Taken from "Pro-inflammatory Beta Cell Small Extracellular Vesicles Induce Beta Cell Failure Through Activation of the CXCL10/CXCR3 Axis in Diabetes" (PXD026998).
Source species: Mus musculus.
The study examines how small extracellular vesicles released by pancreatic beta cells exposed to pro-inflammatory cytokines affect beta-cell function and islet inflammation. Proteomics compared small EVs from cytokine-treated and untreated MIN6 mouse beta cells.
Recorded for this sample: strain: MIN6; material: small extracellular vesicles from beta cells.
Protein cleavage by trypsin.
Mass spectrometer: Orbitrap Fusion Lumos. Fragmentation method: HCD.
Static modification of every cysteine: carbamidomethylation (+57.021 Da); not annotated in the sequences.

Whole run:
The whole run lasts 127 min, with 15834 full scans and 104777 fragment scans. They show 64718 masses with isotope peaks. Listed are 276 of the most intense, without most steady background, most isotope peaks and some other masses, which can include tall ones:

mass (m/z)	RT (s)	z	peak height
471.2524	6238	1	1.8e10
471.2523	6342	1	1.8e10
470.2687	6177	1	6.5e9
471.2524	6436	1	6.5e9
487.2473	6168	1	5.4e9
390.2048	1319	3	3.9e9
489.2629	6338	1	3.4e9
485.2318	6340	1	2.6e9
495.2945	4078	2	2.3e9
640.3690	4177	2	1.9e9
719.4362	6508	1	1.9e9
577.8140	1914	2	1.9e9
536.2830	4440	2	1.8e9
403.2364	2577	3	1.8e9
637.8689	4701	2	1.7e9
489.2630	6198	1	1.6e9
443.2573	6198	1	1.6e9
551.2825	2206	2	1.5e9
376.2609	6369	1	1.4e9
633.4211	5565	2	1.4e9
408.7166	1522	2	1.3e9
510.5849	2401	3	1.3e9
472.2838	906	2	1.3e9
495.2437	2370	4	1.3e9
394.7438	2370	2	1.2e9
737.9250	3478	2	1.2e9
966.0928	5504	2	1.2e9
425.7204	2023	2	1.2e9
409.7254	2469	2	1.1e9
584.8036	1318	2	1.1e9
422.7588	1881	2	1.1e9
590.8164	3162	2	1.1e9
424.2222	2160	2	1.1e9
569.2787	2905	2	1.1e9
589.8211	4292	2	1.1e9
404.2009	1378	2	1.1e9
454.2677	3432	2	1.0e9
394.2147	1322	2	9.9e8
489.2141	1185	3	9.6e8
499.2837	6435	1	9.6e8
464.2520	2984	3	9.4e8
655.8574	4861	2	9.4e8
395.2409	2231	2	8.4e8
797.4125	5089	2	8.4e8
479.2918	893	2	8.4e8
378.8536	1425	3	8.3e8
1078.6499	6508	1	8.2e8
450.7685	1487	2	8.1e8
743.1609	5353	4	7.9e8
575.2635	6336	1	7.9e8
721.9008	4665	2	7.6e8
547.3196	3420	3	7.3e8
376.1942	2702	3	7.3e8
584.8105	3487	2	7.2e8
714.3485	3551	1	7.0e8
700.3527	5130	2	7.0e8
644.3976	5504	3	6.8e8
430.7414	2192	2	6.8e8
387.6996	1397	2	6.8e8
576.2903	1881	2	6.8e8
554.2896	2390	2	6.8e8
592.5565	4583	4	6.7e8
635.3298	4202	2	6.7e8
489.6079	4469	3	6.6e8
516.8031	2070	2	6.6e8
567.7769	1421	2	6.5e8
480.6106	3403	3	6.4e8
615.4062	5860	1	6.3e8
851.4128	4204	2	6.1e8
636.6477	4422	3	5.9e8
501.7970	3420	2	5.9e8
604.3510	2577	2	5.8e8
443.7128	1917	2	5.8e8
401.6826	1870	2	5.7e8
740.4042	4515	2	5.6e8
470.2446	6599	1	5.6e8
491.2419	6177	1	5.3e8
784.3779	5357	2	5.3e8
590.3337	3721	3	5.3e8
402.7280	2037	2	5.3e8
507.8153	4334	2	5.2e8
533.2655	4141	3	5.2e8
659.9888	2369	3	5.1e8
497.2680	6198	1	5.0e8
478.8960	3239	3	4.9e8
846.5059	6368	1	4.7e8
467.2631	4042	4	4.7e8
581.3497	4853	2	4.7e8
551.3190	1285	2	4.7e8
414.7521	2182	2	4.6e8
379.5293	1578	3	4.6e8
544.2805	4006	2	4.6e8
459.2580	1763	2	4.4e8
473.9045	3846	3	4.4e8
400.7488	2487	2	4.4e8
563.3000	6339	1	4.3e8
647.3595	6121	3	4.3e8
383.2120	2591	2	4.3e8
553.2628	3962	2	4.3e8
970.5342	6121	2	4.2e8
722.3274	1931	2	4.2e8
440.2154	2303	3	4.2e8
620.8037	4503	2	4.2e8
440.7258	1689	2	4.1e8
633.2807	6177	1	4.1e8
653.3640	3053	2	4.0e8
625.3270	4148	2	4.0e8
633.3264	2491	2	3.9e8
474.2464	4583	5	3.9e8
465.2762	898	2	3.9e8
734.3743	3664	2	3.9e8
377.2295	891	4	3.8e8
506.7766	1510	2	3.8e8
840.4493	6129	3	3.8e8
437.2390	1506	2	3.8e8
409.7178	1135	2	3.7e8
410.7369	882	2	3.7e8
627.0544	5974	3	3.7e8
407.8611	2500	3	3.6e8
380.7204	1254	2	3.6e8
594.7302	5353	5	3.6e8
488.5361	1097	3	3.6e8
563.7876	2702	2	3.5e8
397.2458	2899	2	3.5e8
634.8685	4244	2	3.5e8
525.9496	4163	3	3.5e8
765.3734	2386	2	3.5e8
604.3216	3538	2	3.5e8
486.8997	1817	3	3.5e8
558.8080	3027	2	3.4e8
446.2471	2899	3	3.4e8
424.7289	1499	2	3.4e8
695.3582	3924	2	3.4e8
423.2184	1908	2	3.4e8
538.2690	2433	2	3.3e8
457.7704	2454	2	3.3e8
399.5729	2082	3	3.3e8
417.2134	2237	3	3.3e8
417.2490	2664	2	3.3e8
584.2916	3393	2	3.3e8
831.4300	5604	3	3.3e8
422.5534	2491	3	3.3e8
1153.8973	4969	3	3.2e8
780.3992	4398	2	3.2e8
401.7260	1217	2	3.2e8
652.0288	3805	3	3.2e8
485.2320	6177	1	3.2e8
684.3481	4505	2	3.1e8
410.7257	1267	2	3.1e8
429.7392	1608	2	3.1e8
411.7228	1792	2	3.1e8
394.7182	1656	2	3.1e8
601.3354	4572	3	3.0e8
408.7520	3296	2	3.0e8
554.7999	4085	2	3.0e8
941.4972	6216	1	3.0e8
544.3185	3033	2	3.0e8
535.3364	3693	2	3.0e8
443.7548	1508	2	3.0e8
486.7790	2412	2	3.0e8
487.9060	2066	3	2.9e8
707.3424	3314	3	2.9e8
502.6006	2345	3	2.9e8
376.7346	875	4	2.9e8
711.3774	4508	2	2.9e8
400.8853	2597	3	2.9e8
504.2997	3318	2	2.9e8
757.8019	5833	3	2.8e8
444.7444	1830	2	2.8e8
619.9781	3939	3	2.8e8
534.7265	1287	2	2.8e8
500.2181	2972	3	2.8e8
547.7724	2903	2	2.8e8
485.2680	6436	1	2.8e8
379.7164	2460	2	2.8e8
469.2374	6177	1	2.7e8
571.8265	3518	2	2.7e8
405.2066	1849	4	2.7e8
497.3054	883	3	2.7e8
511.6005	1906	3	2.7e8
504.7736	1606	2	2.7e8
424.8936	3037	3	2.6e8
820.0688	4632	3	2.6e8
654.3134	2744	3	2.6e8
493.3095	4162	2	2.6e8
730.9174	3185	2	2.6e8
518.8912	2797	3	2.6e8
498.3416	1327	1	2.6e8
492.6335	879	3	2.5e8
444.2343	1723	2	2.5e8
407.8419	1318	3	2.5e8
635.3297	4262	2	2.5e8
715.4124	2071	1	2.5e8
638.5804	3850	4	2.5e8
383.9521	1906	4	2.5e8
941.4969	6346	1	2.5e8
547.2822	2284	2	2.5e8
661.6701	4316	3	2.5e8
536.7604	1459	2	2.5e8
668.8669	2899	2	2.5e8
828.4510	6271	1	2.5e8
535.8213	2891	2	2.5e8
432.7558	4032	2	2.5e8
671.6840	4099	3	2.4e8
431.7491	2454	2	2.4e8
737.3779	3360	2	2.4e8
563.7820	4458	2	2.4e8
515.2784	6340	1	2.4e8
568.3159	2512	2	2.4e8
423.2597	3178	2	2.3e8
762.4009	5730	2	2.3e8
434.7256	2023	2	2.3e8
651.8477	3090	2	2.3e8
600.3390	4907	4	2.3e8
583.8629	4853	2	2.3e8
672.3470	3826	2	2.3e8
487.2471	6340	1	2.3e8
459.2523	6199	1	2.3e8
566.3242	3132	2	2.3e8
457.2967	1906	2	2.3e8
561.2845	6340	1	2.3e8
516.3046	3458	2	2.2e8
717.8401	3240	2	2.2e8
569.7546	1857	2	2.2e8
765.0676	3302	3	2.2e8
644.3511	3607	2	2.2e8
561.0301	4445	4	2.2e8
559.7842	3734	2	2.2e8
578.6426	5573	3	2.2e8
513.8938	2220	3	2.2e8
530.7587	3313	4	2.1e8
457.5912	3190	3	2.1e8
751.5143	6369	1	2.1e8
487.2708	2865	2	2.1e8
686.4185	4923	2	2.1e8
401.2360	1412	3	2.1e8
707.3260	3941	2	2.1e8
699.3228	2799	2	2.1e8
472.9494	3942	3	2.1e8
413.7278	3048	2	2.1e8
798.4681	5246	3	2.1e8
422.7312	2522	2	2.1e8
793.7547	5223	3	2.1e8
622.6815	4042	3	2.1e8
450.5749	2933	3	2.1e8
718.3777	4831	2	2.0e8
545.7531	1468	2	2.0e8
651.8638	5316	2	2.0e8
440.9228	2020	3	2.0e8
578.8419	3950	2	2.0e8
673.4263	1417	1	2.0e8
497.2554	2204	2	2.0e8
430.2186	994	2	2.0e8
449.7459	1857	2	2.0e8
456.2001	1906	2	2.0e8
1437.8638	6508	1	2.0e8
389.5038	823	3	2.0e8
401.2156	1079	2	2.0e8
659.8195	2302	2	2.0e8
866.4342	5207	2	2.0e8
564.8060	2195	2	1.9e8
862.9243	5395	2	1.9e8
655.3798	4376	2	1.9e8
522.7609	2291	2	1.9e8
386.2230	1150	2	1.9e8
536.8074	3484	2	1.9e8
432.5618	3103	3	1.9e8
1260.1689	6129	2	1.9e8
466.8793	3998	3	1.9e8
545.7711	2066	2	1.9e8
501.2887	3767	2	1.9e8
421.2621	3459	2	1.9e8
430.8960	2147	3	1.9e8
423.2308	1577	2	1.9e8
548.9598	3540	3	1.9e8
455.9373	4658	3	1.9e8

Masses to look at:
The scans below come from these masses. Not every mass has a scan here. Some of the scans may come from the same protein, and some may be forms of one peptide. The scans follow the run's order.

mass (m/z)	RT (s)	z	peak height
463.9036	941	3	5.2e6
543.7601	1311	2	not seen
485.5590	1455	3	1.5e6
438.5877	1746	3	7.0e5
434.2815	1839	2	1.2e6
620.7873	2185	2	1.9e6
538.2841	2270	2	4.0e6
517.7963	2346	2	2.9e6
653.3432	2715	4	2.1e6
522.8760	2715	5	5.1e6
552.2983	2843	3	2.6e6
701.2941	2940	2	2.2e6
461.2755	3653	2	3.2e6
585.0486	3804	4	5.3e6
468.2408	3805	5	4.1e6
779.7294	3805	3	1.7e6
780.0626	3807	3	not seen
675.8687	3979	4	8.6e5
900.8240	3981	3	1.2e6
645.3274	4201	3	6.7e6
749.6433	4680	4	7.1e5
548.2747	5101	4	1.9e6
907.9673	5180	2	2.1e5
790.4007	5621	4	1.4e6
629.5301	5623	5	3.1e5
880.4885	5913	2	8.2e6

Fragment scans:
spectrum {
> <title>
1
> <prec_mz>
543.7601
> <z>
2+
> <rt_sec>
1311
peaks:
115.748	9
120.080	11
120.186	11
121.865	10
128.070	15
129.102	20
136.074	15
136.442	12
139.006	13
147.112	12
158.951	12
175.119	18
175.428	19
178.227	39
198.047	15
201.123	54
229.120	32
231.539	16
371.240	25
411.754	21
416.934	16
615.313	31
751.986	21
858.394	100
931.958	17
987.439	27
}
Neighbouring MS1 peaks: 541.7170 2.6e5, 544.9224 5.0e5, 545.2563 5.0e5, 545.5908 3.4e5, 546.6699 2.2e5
Proposed peptide: VENEDEPVR
Certainty: 0.85
Protein: Isoform 2 of Phosphatidylinositol 4-kinase beta (Pi4kb, Q8BKC8-2) (or a close relative)
Peak assignments: y1 175.119, a2 201.123, b2 229.120, y3 371.240, y5 615.313, y7 858.394, y8 987.439

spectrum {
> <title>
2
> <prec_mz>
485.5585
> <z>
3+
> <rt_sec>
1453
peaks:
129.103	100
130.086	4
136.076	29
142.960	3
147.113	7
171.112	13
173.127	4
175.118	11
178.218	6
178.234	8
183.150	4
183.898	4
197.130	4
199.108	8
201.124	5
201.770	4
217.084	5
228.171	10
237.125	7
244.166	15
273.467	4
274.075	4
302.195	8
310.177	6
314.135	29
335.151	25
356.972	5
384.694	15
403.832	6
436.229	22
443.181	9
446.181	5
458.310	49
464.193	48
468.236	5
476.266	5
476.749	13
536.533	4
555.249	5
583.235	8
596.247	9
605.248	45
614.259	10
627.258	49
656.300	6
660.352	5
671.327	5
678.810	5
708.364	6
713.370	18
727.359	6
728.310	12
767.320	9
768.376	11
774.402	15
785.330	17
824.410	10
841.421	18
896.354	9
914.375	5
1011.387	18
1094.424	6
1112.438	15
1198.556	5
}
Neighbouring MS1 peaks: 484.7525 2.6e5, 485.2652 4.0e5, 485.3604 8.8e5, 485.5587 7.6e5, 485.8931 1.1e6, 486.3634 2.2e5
Proposed peptide: VKPTDEGTYECR
Certainty: 0.99
Protein: V-set and transmembrane domain-containing protein 2-like protein (Vstm2l, A2ACD2)
Peak assignments: Imm-Y 136.076, int(PT-28) 171.112, y1 175.118, int(PT) 199.108, int(TD) 217.084, b2 228.171, y4^2+ 314.135, y2 335.151, int(PTDE) 443.181, y3-18 446.181, y3 464.193, y10-18^2+ 605.248, y10^2+ 614.259, y4 627.258, b7 727.359, y5 728.310, y6-18 767.320, y6 785.330, y7-18 896.354, y7 914.375, y8-18 1011.387, y9-18 1112.438

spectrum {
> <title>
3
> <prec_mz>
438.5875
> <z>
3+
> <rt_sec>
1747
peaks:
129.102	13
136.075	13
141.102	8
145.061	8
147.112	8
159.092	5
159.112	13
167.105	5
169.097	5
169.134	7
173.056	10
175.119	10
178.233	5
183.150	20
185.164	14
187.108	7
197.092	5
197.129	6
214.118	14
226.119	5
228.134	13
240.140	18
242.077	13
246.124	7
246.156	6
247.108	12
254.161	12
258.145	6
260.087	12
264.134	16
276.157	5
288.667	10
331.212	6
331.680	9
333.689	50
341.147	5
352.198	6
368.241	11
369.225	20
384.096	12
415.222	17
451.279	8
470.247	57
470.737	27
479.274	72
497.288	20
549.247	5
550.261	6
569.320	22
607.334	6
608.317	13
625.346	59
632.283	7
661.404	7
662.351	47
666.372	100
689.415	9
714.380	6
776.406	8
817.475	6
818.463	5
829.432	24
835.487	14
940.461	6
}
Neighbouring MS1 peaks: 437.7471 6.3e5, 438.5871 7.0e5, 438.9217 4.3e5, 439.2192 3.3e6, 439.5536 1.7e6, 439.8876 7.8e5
Proposed peptide: RPPQPIQQPPR
Certainty: 0.99
Protein: Disintegrin and metalloproteinase domain-containing protein 10 (Adam10, O35598)
Peak assignments: b3-18^2+ 167.105, y1 175.119, b4^2+ 240.140, b2 254.161, b5^2+ 288.667, y3-17 352.198, y3 369.225, a4 451.279, b4 479.274, y4 497.288, y5-17 608.317, y5 625.346, b6 689.415, b7 817.475, y7-17 818.463, y7 835.487
Apparently also in the isolation window: DGSVQYPVSHAR/3 at m/z 439.22, with b2 173.056, y2 246.156, b3 260.087, y4 470.247, y5 569.320, y6 666.372, y7 829.432

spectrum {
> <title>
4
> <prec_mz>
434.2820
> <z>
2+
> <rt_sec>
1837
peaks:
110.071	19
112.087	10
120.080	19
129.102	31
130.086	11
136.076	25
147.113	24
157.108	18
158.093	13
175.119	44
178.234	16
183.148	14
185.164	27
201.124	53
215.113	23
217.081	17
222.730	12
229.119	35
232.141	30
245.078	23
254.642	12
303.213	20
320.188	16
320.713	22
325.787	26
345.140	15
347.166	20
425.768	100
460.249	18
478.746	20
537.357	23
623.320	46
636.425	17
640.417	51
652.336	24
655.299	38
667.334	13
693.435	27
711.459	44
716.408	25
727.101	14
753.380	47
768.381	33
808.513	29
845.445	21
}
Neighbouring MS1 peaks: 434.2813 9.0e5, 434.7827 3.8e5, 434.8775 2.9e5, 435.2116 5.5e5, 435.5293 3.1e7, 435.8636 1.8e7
Proposed peptide: RAPLVVGR
Certainty: 0.98
Protein: Glycosaminoglycan xylosylkinase (Fam20b, Q8VCS3)
Peak assignments: Imm-R-17 112.087, y1-18 157.108, y1-17 158.093, y1 175.119, y2-17 215.113, y2 232.141, y6^2+ 320.713, prec-17^2+ 425.768, b5 537.357, b6 636.425, y6 640.417, b7 693.435, y7 711.459

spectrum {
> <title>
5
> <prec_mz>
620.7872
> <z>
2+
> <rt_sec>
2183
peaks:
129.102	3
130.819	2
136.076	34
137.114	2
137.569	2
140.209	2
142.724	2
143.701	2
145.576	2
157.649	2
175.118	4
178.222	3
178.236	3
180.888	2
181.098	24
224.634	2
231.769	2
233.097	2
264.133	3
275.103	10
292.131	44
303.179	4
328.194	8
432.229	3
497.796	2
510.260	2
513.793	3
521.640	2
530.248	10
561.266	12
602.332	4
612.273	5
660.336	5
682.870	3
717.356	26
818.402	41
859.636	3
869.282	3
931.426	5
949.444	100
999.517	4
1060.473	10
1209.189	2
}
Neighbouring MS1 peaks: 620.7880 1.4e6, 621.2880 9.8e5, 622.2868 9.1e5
Proposed peptide: YQMTGVEEGAR
Certainty: 0.99
Protein: Disintegrin and metalloproteinase domain-containing protein 10 (Adam10, O35598)
Peak assignments: Imm-Y 136.076, y1 175.118, int(MT) 233.097, a2 264.133, b2-17 275.103, b2 292.131, y3 303.179, y10-18^2+ 530.248, y5 561.266, prec-17^2+ 612.273, y6 660.336, y7 717.356, y8 818.402, y9-18 931.426, y9 949.444, y10-17 1060.473

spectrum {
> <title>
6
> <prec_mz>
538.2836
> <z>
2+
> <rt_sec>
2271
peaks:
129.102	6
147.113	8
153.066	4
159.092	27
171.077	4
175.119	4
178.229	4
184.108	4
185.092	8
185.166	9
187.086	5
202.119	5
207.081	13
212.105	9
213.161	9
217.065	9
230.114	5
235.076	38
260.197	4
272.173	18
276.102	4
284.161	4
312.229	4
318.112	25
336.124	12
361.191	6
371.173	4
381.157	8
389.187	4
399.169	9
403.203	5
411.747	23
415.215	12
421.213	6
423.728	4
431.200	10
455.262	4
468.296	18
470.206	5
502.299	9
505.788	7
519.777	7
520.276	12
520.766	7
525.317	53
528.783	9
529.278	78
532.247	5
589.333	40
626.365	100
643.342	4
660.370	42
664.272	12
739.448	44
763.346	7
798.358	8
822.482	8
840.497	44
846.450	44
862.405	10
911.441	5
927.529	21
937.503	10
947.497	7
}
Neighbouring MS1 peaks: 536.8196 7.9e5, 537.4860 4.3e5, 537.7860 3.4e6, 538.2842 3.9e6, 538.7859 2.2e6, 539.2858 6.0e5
Proposed peptide: QTWASNQLK
Certainty: 0.99
Protein: V-set and transmembrane domain-containing protein 2-like protein (Vstm2l, A2ACD2)
Peak assignments: y1-18 129.102, y1 147.113, Imm-W 159.092, a2 202.119, b2-18 212.105, b2 230.114, y2 260.197, b3-17 399.169, y7-17^2+ 415.215, y7^2+ 423.728, b4-17 470.206, y4 502.299, prec-18^2+ 529.278, y5 589.333, y6-17 643.342, y6 660.370, b7-18 798.358, y7 846.450, b8-18 911.441, y8 947.497
Apparently also in the isolation window: M[Oxidation]STITGPVPR/2 at m/z 537.79, with y1 175.119, b2 235.076, y2 272.173, b3 336.124, y4 468.296, y5 525.317, y6 626.365, y7 739.448, y8 840.497, y9 927.529

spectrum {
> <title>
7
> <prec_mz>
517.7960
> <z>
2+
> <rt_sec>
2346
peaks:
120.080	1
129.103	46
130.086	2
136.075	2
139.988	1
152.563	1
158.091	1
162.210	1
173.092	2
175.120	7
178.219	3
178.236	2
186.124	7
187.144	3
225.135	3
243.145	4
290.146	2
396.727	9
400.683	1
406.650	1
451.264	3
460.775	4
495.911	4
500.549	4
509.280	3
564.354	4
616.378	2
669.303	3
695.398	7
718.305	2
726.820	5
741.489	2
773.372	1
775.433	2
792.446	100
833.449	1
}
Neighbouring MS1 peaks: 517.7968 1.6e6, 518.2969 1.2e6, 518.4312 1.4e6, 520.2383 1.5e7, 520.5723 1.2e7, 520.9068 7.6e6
Proposed peptide: GGKPMIIYR
Certainty: 0.99
Peak assignments: Imm-Y 136.075, y1-17 158.091, y1 175.120, int(GK) 186.124, b3-18 225.135, b3 243.145, y6^2+ 396.727, y3 451.264, y7^2+ 460.775, prec-17^2+ 509.280, y4 564.354, y5 695.398, y6 792.446

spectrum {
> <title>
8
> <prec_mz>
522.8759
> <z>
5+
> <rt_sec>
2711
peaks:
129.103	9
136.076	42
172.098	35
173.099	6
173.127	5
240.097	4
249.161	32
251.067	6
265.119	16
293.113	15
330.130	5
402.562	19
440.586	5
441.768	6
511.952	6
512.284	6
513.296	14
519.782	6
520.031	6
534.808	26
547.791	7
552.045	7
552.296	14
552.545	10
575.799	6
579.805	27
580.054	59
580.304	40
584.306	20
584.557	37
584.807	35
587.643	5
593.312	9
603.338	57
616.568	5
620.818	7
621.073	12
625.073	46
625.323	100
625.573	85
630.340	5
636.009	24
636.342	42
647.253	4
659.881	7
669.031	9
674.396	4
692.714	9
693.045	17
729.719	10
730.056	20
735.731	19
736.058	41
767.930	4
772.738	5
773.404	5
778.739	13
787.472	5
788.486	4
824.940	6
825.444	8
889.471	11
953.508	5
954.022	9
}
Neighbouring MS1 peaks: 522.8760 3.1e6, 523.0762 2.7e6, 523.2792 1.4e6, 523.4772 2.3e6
Proposed peptide: LYEEAVKEDNTIHWTRPQKPR
Certainty: 0.99
Peak assignments: Imm-Y 136.076, a2 249.161, int(EEA) 330.130, y9^3+ 402.562, y7^2+ 441.768, y12^3+ 511.952, y12^3+ M+1 512.284, y8^2+ 534.808, y14^3+ 593.312, y9^2+ 603.338, y15^3+ 636.009, y15^3+ M+1 636.342, y10^2+ 659.881, y16^3+ 669.031, y17^3+ 692.714, y17^3+ M+1 693.045, y18^3+ 735.731, y19^3+ 778.739, y13^2+ 824.940, y13^2+ M+1 825.444, y15^2+ 953.508

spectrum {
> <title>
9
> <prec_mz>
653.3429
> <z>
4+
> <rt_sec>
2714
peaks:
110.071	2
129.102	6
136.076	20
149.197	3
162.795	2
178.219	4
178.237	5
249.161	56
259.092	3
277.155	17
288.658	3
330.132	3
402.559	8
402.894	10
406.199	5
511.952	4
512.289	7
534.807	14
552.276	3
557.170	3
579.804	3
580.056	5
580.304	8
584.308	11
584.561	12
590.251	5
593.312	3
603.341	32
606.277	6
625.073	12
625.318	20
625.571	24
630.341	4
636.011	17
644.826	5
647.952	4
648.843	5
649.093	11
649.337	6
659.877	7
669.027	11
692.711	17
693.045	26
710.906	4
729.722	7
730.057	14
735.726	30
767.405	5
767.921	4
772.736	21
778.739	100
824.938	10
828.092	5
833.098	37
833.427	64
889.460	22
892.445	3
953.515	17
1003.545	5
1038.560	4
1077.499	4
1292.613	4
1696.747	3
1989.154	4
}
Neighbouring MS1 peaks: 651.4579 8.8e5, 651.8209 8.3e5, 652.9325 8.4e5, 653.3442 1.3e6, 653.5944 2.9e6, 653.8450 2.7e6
Same neutral mass as scan 8, in a different charge state and at about the same time. Shared peaks include scan 8's y13^2+, y14^3+, y15^2+, y15^3+, y16^3+, y17^3+, y18^3+ and y19^3+.
Proposed peptide: LYEEAVKEDNTIHWTRPQKPR
Certainty: 0.99
Peak assignments: Imm-H 110.071, Imm-Y 136.076, a2 249.161, int(EE) 259.092, b2 277.155, int(EEA) 330.132, y9^3+ 402.559, y9^3+ M+1 402.894, b3 406.199, y12^3+ 511.952, y12^3+ M+1 512.289, y8^2+ 534.807, y19^4+ 584.308, y19^4+ M+1 584.561, y14^3+ 593.312, y9^2+ 603.341, b5 606.277, y20^4+ 625.073, y20^4+ M+1 625.318, y20^4+ M+2 625.571, y15^3+ 636.011, prec-18^4+ 648.843, prec-17^4+ 649.093, y10^2+ 659.877, y16^3+ 669.027, y17^3+ 692.711, y17^3+ M+1 693.045, y18^3+ 735.726, y19^3+ 778.739, y13^2+ 824.938, y20^3+ 833.098, b7 833.427, y14^2+ 889.460, y15^2+ 953.515, y17^2+ 1038.560, b9 1077.499, b11 1292.613

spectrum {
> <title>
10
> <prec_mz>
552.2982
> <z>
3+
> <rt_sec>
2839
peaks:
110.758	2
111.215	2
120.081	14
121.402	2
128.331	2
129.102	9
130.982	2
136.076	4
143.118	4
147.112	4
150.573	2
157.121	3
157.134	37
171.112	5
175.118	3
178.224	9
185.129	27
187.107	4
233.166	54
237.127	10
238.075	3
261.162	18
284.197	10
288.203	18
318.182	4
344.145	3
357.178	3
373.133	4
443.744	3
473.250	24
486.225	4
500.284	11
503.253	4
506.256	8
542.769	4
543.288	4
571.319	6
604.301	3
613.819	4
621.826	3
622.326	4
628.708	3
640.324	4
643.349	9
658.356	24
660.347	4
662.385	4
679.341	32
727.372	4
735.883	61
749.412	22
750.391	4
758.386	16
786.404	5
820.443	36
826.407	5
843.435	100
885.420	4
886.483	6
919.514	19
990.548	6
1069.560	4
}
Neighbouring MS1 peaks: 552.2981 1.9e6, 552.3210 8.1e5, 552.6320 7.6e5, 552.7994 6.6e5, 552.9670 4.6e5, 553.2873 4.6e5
Proposed peptide: ALIDQEVKN[Deamidated]GIPSNR
Certainty: 0.99
Peak assignments: a2 157.134, y1 175.118, b2 185.129, y4^2+ 237.127, int(IDQ) 357.178, y8^2+ 443.744, y4 473.250, y11^2+ 621.826, y11^2+ M+1 622.326, y6 643.349, y12^2+ 679.341, y13-17^2+ 727.372, y13^2+ 735.883, y7 758.386, y8 886.483, b10 1069.560

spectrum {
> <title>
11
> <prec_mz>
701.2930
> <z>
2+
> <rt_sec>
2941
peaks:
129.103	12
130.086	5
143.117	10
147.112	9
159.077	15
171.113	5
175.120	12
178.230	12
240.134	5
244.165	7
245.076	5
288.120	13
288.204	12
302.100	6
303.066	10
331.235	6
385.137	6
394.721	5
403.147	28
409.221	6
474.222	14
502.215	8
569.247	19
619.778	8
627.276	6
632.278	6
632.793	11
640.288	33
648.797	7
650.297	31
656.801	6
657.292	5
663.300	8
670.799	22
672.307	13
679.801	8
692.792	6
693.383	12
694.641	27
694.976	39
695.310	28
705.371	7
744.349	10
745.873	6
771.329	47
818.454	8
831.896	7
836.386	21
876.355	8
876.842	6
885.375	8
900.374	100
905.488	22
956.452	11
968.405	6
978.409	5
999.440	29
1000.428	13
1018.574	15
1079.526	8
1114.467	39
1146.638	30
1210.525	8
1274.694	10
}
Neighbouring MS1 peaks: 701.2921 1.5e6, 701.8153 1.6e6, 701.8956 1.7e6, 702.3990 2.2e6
Proposed peptide: TGEDVEMACSFR
Certainty: 0.99
Protein: V-set and transmembrane domain-containing protein 2-like protein (Vstm2l, A2ACD2)
Peak assignments: b2 159.077, y1 175.120, b3 288.120, int(GED) 302.100, b4-18 385.137, b4 403.147, y3 409.221, a5 474.222, b5 502.215, y4 569.247, y5 640.288, y6 771.329, y7 900.374, y8 999.440, y9 1114.467
Apparently also in the isolation window: KQQISLATQMVR/2 at m/z 701.90, with y6 705.371, y7 818.454, y8 905.488, y9 1018.574, y10 1146.638, y11 1274.694

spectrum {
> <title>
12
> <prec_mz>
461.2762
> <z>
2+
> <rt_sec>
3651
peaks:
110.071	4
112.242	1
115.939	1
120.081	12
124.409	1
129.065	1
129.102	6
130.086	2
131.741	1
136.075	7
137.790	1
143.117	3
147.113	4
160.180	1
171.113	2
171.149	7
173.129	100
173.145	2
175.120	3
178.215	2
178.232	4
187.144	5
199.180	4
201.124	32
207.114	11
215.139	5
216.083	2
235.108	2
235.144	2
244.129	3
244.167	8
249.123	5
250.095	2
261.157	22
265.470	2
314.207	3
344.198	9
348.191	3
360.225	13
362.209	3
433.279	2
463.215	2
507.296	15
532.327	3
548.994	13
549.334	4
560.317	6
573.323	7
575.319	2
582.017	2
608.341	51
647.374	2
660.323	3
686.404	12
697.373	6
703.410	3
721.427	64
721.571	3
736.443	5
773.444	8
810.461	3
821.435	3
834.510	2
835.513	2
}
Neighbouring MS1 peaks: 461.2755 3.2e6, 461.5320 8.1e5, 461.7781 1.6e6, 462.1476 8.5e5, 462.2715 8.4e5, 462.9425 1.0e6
Proposed peptide: SLITFVNK
Certainty: 0.99
Protein: Beta-parvin (Parvb, Q9ES46)
Peak assignments: Imm-F 120.081, y1-18 129.102, y1-17 130.086, y1 147.113, a2 173.129, int(IT-28) 187.144, b2 201.124, int(IT) 215.139, y2-17 244.129, int(TF) 249.123, y2 261.157, b3 314.207, int(ITF-18) 344.198, int(TFV) 348.191, y3 360.225, int(ITF) 362.209, y4 507.296, y5 608.341, y6-18 703.410, y6 721.427, y7 834.510

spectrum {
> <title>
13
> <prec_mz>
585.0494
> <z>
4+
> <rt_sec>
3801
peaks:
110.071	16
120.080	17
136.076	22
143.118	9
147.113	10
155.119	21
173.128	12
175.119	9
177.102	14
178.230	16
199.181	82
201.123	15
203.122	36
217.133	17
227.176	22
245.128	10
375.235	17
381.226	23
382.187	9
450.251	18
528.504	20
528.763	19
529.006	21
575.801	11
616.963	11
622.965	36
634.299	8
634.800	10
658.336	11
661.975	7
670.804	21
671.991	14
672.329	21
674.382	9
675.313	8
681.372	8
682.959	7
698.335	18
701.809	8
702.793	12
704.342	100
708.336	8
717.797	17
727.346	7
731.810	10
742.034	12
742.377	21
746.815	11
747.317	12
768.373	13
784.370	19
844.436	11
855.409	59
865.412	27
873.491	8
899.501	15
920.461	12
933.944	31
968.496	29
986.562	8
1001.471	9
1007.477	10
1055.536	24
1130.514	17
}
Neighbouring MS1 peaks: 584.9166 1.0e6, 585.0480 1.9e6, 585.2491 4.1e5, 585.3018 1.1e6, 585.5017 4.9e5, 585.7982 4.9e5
Proposed peptide: ILPFHSVIYHEDDINYPHK
Certainty: 0.99
Protein: Disintegrin and metalloproteinase domain-containing protein 10 (Adam10, O35598)
Peak assignments: Imm-H 110.071, Imm-F 120.080, Imm-Y 136.076, y1 147.113, a2 199.181, int(PF-28) 217.133, b2 227.176, int(PF) 245.128, y3 381.226, int(PFH) 382.187, y17^4+ 528.504, y15^3+ 622.965, y10^2+ 634.299, y10^2+ M+1 634.800, y5 658.336, y16^3+ 671.991, y16^3+ M+1 672.329, int(PFHSVI) 681.372, y17^3+ 704.342, y18^3+ 742.034, y14^2+ 865.412, y15^2+ 933.944, y8 1001.471, y16^2+ 1007.477, y9 1130.514

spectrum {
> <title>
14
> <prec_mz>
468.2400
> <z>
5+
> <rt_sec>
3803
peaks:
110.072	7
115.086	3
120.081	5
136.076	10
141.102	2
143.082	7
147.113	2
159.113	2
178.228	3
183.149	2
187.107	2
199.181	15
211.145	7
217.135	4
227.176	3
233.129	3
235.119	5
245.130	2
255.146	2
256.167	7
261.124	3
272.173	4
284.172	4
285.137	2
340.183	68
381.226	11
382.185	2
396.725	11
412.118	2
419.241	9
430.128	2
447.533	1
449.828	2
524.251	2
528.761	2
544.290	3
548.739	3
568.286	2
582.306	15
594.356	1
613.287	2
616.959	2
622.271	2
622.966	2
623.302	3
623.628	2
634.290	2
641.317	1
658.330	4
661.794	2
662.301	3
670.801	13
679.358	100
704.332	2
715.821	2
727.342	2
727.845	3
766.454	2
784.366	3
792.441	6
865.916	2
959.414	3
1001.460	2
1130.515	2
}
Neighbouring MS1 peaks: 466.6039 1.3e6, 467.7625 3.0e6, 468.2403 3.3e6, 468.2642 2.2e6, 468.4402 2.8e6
Same neutral mass as scan 13, at another charge and at about the same time. The peaks in common include that scan's y1, y3, y5, y8, y9, y10^2+, y15^3+ and y17^3+.
Proposed peptide: ILPFHSVIYHEDDINYPHK
Certainty: 0.99
Protein: Disintegrin and metalloproteinase domain-containing protein 10 (Adam10, O35598)
Peak assignments: Imm-H 110.072, Imm-F 120.081, Imm-Y 136.076, y1 147.113, a2 199.181, b2 227.176, y2 284.172, y3 381.226, y4 544.290, y15^3+ 622.966, y15^3+ M+1 623.302, y10^2+ 634.290, y5 658.330, y17^3+ 704.332, y11^2+ 715.821, y8 1001.460, y9 1130.515

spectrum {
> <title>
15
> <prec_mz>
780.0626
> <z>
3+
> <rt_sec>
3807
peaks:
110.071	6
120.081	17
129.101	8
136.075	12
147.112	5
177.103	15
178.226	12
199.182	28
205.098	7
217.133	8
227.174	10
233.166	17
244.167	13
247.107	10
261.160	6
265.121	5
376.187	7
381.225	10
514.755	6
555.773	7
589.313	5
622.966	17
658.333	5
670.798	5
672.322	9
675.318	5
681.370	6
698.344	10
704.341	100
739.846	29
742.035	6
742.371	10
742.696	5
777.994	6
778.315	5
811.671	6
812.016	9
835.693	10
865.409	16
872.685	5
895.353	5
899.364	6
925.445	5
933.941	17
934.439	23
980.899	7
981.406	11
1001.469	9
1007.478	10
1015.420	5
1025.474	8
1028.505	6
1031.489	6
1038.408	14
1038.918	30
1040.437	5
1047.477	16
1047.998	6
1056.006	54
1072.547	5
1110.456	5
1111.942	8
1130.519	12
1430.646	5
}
Proposed peptide: ILPFHSVIYHEDDINYPHK isolated at M+1
Certainty: 0.99
Protein: Disintegrin and metalloproteinase domain-containing protein 10 (Adam10, O35598)
Peak assignments: Imm-H 110.071, Imm-F 120.081, y1-18 129.101, Imm-Y 136.075, y1 147.112, a2 199.182, b2 227.174, y3 381.225, y5 658.333, int(PFHSVI) 681.370, y17^3+ 704.341, y18^3+ 742.035, y18^3+ M+1 742.371, y14^2+ 865.409, y15-17^2+ 925.445, y15^2+ 933.941, y15^2+ M+1 934.439, y8 1001.469, y16^2+ 1007.478, y17-17^2+ 1047.477, y17^2+ 1056.006, y9 1130.519, y11 1430.646

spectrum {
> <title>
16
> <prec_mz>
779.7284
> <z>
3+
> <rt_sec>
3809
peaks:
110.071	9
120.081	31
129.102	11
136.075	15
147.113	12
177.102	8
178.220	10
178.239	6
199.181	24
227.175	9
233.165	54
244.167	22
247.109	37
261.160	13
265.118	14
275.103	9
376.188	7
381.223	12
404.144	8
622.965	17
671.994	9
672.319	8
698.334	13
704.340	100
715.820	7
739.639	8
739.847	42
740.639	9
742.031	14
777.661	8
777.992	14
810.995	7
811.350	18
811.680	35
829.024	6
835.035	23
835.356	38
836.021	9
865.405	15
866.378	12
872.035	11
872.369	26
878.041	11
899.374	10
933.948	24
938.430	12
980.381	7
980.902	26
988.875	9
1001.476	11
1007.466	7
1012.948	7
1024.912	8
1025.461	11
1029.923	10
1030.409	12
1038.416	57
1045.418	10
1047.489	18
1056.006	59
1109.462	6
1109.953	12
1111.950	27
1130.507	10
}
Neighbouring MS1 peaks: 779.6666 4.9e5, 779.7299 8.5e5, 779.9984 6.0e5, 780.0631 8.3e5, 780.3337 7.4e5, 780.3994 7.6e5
Same neutral mass as scan 14, at another charge and at about the same time. The peaks in common include scan 14's b2, y1, y3, y8, y9, y11^2+ and y17^3+.
Proposed peptide: ILPFHSVIYHEDDINYPHK
Certainty: 0.99
Protein: Disintegrin and metalloproteinase domain-containing protein 10 (Adam10, O35598)
Peak assignments: Imm-H 110.071, Imm-F 120.081, y1-18 129.102, Imm-Y 136.075, y1 147.113, a2 199.181, b2 227.175, y3 381.223, y17^3+ 704.340, y11^2+ 715.820, y18^3+ 742.031, y14^2+ 865.405, y15^2+ 933.948, y8 1001.476, y16^2+ 1007.466, y17-17^2+ 1047.489, y17^2+ 1056.006, y9 1130.507

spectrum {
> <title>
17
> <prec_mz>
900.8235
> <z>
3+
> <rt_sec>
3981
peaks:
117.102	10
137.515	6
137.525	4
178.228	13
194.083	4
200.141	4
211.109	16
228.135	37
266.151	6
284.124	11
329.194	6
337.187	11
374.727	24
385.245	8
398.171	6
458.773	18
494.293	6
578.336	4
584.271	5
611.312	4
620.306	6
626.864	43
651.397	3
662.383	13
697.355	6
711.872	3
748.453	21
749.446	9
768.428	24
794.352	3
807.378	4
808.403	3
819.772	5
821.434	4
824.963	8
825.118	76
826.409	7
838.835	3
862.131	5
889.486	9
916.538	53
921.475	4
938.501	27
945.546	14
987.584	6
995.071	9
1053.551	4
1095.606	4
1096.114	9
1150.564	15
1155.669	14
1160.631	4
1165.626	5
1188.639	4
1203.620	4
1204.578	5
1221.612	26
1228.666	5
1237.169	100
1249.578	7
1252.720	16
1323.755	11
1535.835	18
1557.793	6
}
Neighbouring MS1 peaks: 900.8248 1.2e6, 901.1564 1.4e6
Proposed peptide: VQPGENSVLQLPDAPPAAPAPPPKPGR
Certainty: 0.99
Protein: V-set and transmembrane domain-containing protein 2-like protein (Vstm2l, A2ACD2)
Peak assignments: a2 200.141, b2-17 211.109, b2 228.135, int(APP) 266.151, int(PGE) 284.124, y3 329.194, int(APPA) 337.187, y7^2+ 374.727, int(PGEN) 398.171, y9^2+ 458.773, y10^2+ 494.293, y12^2+ 578.336, int(PGENSV) 584.271, y13^2+ 626.864, y6 651.397, y14^2+ 662.383, y7 748.453, y16^2+ 768.428, y17^2+ 824.963, y25^3+ 825.118, y9 916.538, y19^2+ 945.546, y10 987.584, y20^2+ 995.071, y22^2+ 1095.606, y22^2+ M+1 1096.114, y12 1155.669, b11 1165.626, y24^2+ 1188.639, y25-17^2+ 1228.666, y25^2+ 1237.169, y13 1252.720, y14 1323.755, y16 1535.835

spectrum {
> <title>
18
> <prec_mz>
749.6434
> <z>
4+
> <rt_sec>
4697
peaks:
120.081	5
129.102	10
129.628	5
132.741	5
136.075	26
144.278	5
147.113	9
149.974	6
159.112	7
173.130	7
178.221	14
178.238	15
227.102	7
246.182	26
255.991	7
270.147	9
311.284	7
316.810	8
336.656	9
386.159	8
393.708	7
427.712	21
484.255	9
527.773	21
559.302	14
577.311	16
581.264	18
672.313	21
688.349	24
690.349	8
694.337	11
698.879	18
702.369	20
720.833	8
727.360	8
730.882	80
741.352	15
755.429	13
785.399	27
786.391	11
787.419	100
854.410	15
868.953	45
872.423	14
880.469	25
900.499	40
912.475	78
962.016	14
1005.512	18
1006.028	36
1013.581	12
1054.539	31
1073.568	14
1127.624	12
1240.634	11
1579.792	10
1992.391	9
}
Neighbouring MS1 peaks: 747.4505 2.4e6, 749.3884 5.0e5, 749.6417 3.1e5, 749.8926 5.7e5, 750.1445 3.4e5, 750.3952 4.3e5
Proposed peptide: AHTSFQISLSVSYIGSRPASNM[Oxidation]AIVDVK isolated at M+1
Certainty: 0.90
Peak assignments: Imm-F 120.081, y1-18 129.102, Imm-Y 136.075, y1 147.113, y2 246.182, b6^2+ 336.656, b8-18^2+ 427.712, b9-18^2+ 484.255, b10-18^2+ 527.773, b11-18^2+ 577.311, b6 672.313, y14-64^2+ 698.879, y13^2+ 702.369, y14^2+ 730.882, y15-64^2+ 755.429, b7 785.399, y15^2+ 787.419, b8-18 854.410, y16^2+ 868.953, b8 872.423, y17-64^2+ 880.469, y17^2+ 912.475, y18^2+ 962.016, y19^2+ 1005.512, b10-18 1054.539, b12-18 1240.634

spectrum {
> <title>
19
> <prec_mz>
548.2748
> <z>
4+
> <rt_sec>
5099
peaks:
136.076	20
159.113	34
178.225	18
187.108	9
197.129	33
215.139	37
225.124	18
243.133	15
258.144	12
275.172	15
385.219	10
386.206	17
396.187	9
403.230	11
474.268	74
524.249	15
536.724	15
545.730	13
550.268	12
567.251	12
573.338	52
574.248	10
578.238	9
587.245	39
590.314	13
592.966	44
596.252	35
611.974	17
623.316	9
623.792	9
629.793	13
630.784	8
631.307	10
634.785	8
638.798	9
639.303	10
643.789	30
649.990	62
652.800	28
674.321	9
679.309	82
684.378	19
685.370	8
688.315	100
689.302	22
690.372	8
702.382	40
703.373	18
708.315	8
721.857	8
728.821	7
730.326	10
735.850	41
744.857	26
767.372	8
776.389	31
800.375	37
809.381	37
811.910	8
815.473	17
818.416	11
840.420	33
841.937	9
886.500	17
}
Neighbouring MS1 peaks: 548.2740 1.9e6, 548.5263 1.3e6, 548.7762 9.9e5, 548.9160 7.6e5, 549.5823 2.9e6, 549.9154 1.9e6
Proposed peptide: unknown

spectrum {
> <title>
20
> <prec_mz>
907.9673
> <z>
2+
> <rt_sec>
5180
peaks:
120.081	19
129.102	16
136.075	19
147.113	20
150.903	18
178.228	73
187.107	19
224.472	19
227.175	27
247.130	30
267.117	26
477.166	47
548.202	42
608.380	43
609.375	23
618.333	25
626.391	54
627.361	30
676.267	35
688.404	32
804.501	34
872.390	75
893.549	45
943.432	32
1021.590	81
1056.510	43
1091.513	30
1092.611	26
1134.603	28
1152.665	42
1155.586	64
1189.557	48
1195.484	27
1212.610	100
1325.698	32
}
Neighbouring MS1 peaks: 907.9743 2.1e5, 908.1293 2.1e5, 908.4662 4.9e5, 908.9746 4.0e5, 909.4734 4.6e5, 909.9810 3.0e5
Proposed peptide: ILLQGTPVAQMTEDAID
Certainty: 0.90
Peak assignments: b2 227.175, y2 247.130, int(MTED) 477.166, b6-18 608.380, b6 626.391, b8-18 804.501, b9 893.549, b10 1021.590, b11 1152.665, y11 1189.557

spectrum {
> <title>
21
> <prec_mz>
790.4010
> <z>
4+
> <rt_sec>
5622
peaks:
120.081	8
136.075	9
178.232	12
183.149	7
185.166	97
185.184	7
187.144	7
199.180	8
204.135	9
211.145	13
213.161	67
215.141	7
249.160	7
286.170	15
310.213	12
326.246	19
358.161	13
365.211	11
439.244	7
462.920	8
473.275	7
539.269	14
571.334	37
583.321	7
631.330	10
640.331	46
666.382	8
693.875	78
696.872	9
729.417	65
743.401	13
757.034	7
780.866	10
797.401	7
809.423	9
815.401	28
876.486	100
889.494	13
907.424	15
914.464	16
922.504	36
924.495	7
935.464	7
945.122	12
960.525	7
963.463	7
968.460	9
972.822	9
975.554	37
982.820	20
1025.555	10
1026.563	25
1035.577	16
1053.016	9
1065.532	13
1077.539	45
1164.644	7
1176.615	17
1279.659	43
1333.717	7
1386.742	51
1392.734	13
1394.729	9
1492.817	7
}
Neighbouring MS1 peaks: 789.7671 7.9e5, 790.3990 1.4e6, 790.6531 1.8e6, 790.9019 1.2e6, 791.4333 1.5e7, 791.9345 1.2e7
Proposed peptide: IVLLDESFHPLNELVPLVYVEDPKGNR plus an iron(III) ion in place of three protons (+52.911 Da), site not determined
Certainty: 0.40
Peak assignments: Imm-F 120.081, Imm-Y 136.075, int(PL-28) 183.149, a2 185.166, int(PL) 211.145, b2 213.161, y5^2+ 286.170, int(LVP) 310.213, b3 326.246, y12^3+ 462.920, int(PLVY) 473.275, y9^2+ 539.269, y5 571.334, int(PLNELV) 666.382, y12^2+ 693.875, y13^2+ 743.401, y7-18 797.401, y7 815.401, y23^3+ 907.424, y8 914.464, b16^2+ 935.464, y24^3+ 945.122, y25^3+ 982.820, y18^2+ 1026.563, y9 1077.539, y10 1176.615, y12 1386.742

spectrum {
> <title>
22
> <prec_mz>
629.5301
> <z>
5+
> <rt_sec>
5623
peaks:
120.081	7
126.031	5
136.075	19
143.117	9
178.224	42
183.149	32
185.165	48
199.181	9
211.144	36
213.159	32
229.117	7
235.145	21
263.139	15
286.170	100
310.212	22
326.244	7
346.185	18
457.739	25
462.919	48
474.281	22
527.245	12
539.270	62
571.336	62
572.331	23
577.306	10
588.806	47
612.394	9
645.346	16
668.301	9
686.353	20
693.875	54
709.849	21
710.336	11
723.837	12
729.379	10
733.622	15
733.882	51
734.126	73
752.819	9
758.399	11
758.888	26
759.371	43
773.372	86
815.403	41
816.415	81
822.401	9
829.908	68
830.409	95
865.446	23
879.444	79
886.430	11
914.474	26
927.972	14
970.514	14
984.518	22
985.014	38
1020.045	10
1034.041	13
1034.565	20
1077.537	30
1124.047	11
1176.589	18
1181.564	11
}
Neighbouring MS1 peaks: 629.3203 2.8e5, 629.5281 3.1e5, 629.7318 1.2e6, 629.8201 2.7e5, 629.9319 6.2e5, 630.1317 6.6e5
Proposed peptide: IVLLDESFHPLNELVPLVYVEDPKGNR and a calcium ion in place of two protons (+37.947 Da), position not fixed by the fragments
Certainty: 0.90
Peak assignments: Imm-F 120.081, Imm-Y 136.075, int(PL-28) 183.149, a2 185.165, int(PL) 211.144, b2 213.159, int(VE) 229.117, int(VY-28) 235.145, int(VY) 263.139, y5^2+ 286.170, int(LVP) 310.212, b3 326.244, y3 346.185, y8^2+ 457.739, y12^3+ 462.919, y4 474.281, y9^2+ 539.270, y5 571.336, y10^2+ 588.806, y11^2+ 645.346, y6 686.353, y12^2+ 693.875, b13^2+ 773.372, y7 815.403, b14^2+ 829.908, b14^2+ M+1 830.409, b15^2+ 879.444, y8 914.474, b16^2+ 927.972, b17^2+ 984.518, b17^2+ M+1 985.014, b18^2+ 1034.041, y9 1077.537, y10 1176.589

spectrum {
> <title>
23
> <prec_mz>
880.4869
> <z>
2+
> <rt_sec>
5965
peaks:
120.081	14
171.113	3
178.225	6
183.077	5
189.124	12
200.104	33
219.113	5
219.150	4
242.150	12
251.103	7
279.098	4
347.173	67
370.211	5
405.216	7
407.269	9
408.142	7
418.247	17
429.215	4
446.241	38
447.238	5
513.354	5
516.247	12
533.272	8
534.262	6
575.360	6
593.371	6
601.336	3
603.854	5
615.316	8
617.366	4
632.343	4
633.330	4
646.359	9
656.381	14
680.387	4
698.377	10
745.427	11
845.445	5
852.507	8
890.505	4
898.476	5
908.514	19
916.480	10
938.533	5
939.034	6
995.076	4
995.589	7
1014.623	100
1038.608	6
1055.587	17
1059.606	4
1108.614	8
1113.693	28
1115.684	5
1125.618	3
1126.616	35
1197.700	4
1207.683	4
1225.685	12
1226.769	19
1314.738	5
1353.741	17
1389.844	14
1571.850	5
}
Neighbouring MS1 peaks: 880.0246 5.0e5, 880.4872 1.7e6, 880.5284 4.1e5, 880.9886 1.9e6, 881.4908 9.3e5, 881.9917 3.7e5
Proposed peptide: AQFVPLPVSVSVEFAVA
Certainty: 0.99
Peak assignments: Imm-F 120.081, y2-18 171.113, b2-17 183.077, y2 189.124, b2 200.104, y3-18 242.150, b3 347.173, int(VPLP) 407.269, a4 418.247, b4-17 429.215, b4 446.241, int(PLPVSV) 593.371, b6 656.381, b8 852.507, b10 1038.608, b11-17 1108.614, b11 1125.618, b12-17 1207.683, y13 1314.738, b13 1353.741, b15 1571.850

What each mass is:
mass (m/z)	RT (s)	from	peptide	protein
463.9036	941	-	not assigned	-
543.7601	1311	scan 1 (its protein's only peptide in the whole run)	VENEDEPVR	Pi4kb (or a close relative) (rests on one peptide)
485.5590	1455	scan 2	VKPTDEGTYECR	Vstm2l
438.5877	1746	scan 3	RPPQPIQQPPR	Adam10
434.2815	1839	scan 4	RAPLVVGR	Fam20b
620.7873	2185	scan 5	YQMTGVEEGAR	Adam10
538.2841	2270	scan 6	QTWASNQLK	Vstm2l
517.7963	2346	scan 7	GGKPMIIYR	-
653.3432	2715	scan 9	LYEEAVKEDNTIHWTRPQKPR	-
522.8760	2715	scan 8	LYEEAVKEDNTIHWTRPQKPR	-
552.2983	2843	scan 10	ALIDQEVKN[Deamidated]GIPSNR	-
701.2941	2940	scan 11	TGEDVEMACSFR	Vstm2l
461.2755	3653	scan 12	SLITFVNK	Parvb
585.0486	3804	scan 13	ILPFHSVIYHEDDINYPHK	Adam10
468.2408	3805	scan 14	ILPFHSVIYHEDDINYPHK	Adam10
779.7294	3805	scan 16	ILPFHSVIYHEDDINYPHK	Adam10
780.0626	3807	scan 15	ILPFHSVIYHEDDINYPHK isolated at M+1	Adam10
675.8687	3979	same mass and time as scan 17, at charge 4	VQPGENSVLQLPDAPPAAPAPPPKPGR	Vstm2l
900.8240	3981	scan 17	VQPGENSVLQLPDAPPAAPAPPPKPGR	Vstm2l
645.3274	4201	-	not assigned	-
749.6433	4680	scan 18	AHTSFQISLSVSYIGSRPASNM[Oxidation]AIVDVK isolated at M+1	-
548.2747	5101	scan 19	not assigned	-
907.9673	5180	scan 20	ILLQGTPVAQMTEDAID	-
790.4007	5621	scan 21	IVLLDESFHPLNELVPLVYVEDPKGNR with an iron(III) ion in place of three protons (+52.911 Da); the site is not settled (only a guess)	-
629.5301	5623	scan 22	IVLLDESFHPLNELVPLVYVEDPKGNR and a calcium ion in place of two protons (+37.947 Da), position not fixed by the fragments	-
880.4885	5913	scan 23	AQFVPLPVSVSVEFAVA	-

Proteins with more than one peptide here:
- Scans 2, 6, 11 and 17: 4 peptides of V-set and transmembrane domain-containing protein 2-like protein (Vstm2l, A2ACD2). These scans cover residues 54-65, 91-99, 132-143 and 163-189 of its 202 residues.
- Scans 3, 5, 13, 14, 15 and 16: 3 peptides of Disintegrin and metalloproteinase domain-containing protein 10 (Adam10, O35598). These scans cover residues 148-166, 185-195 and 725-735 of its 749 residues.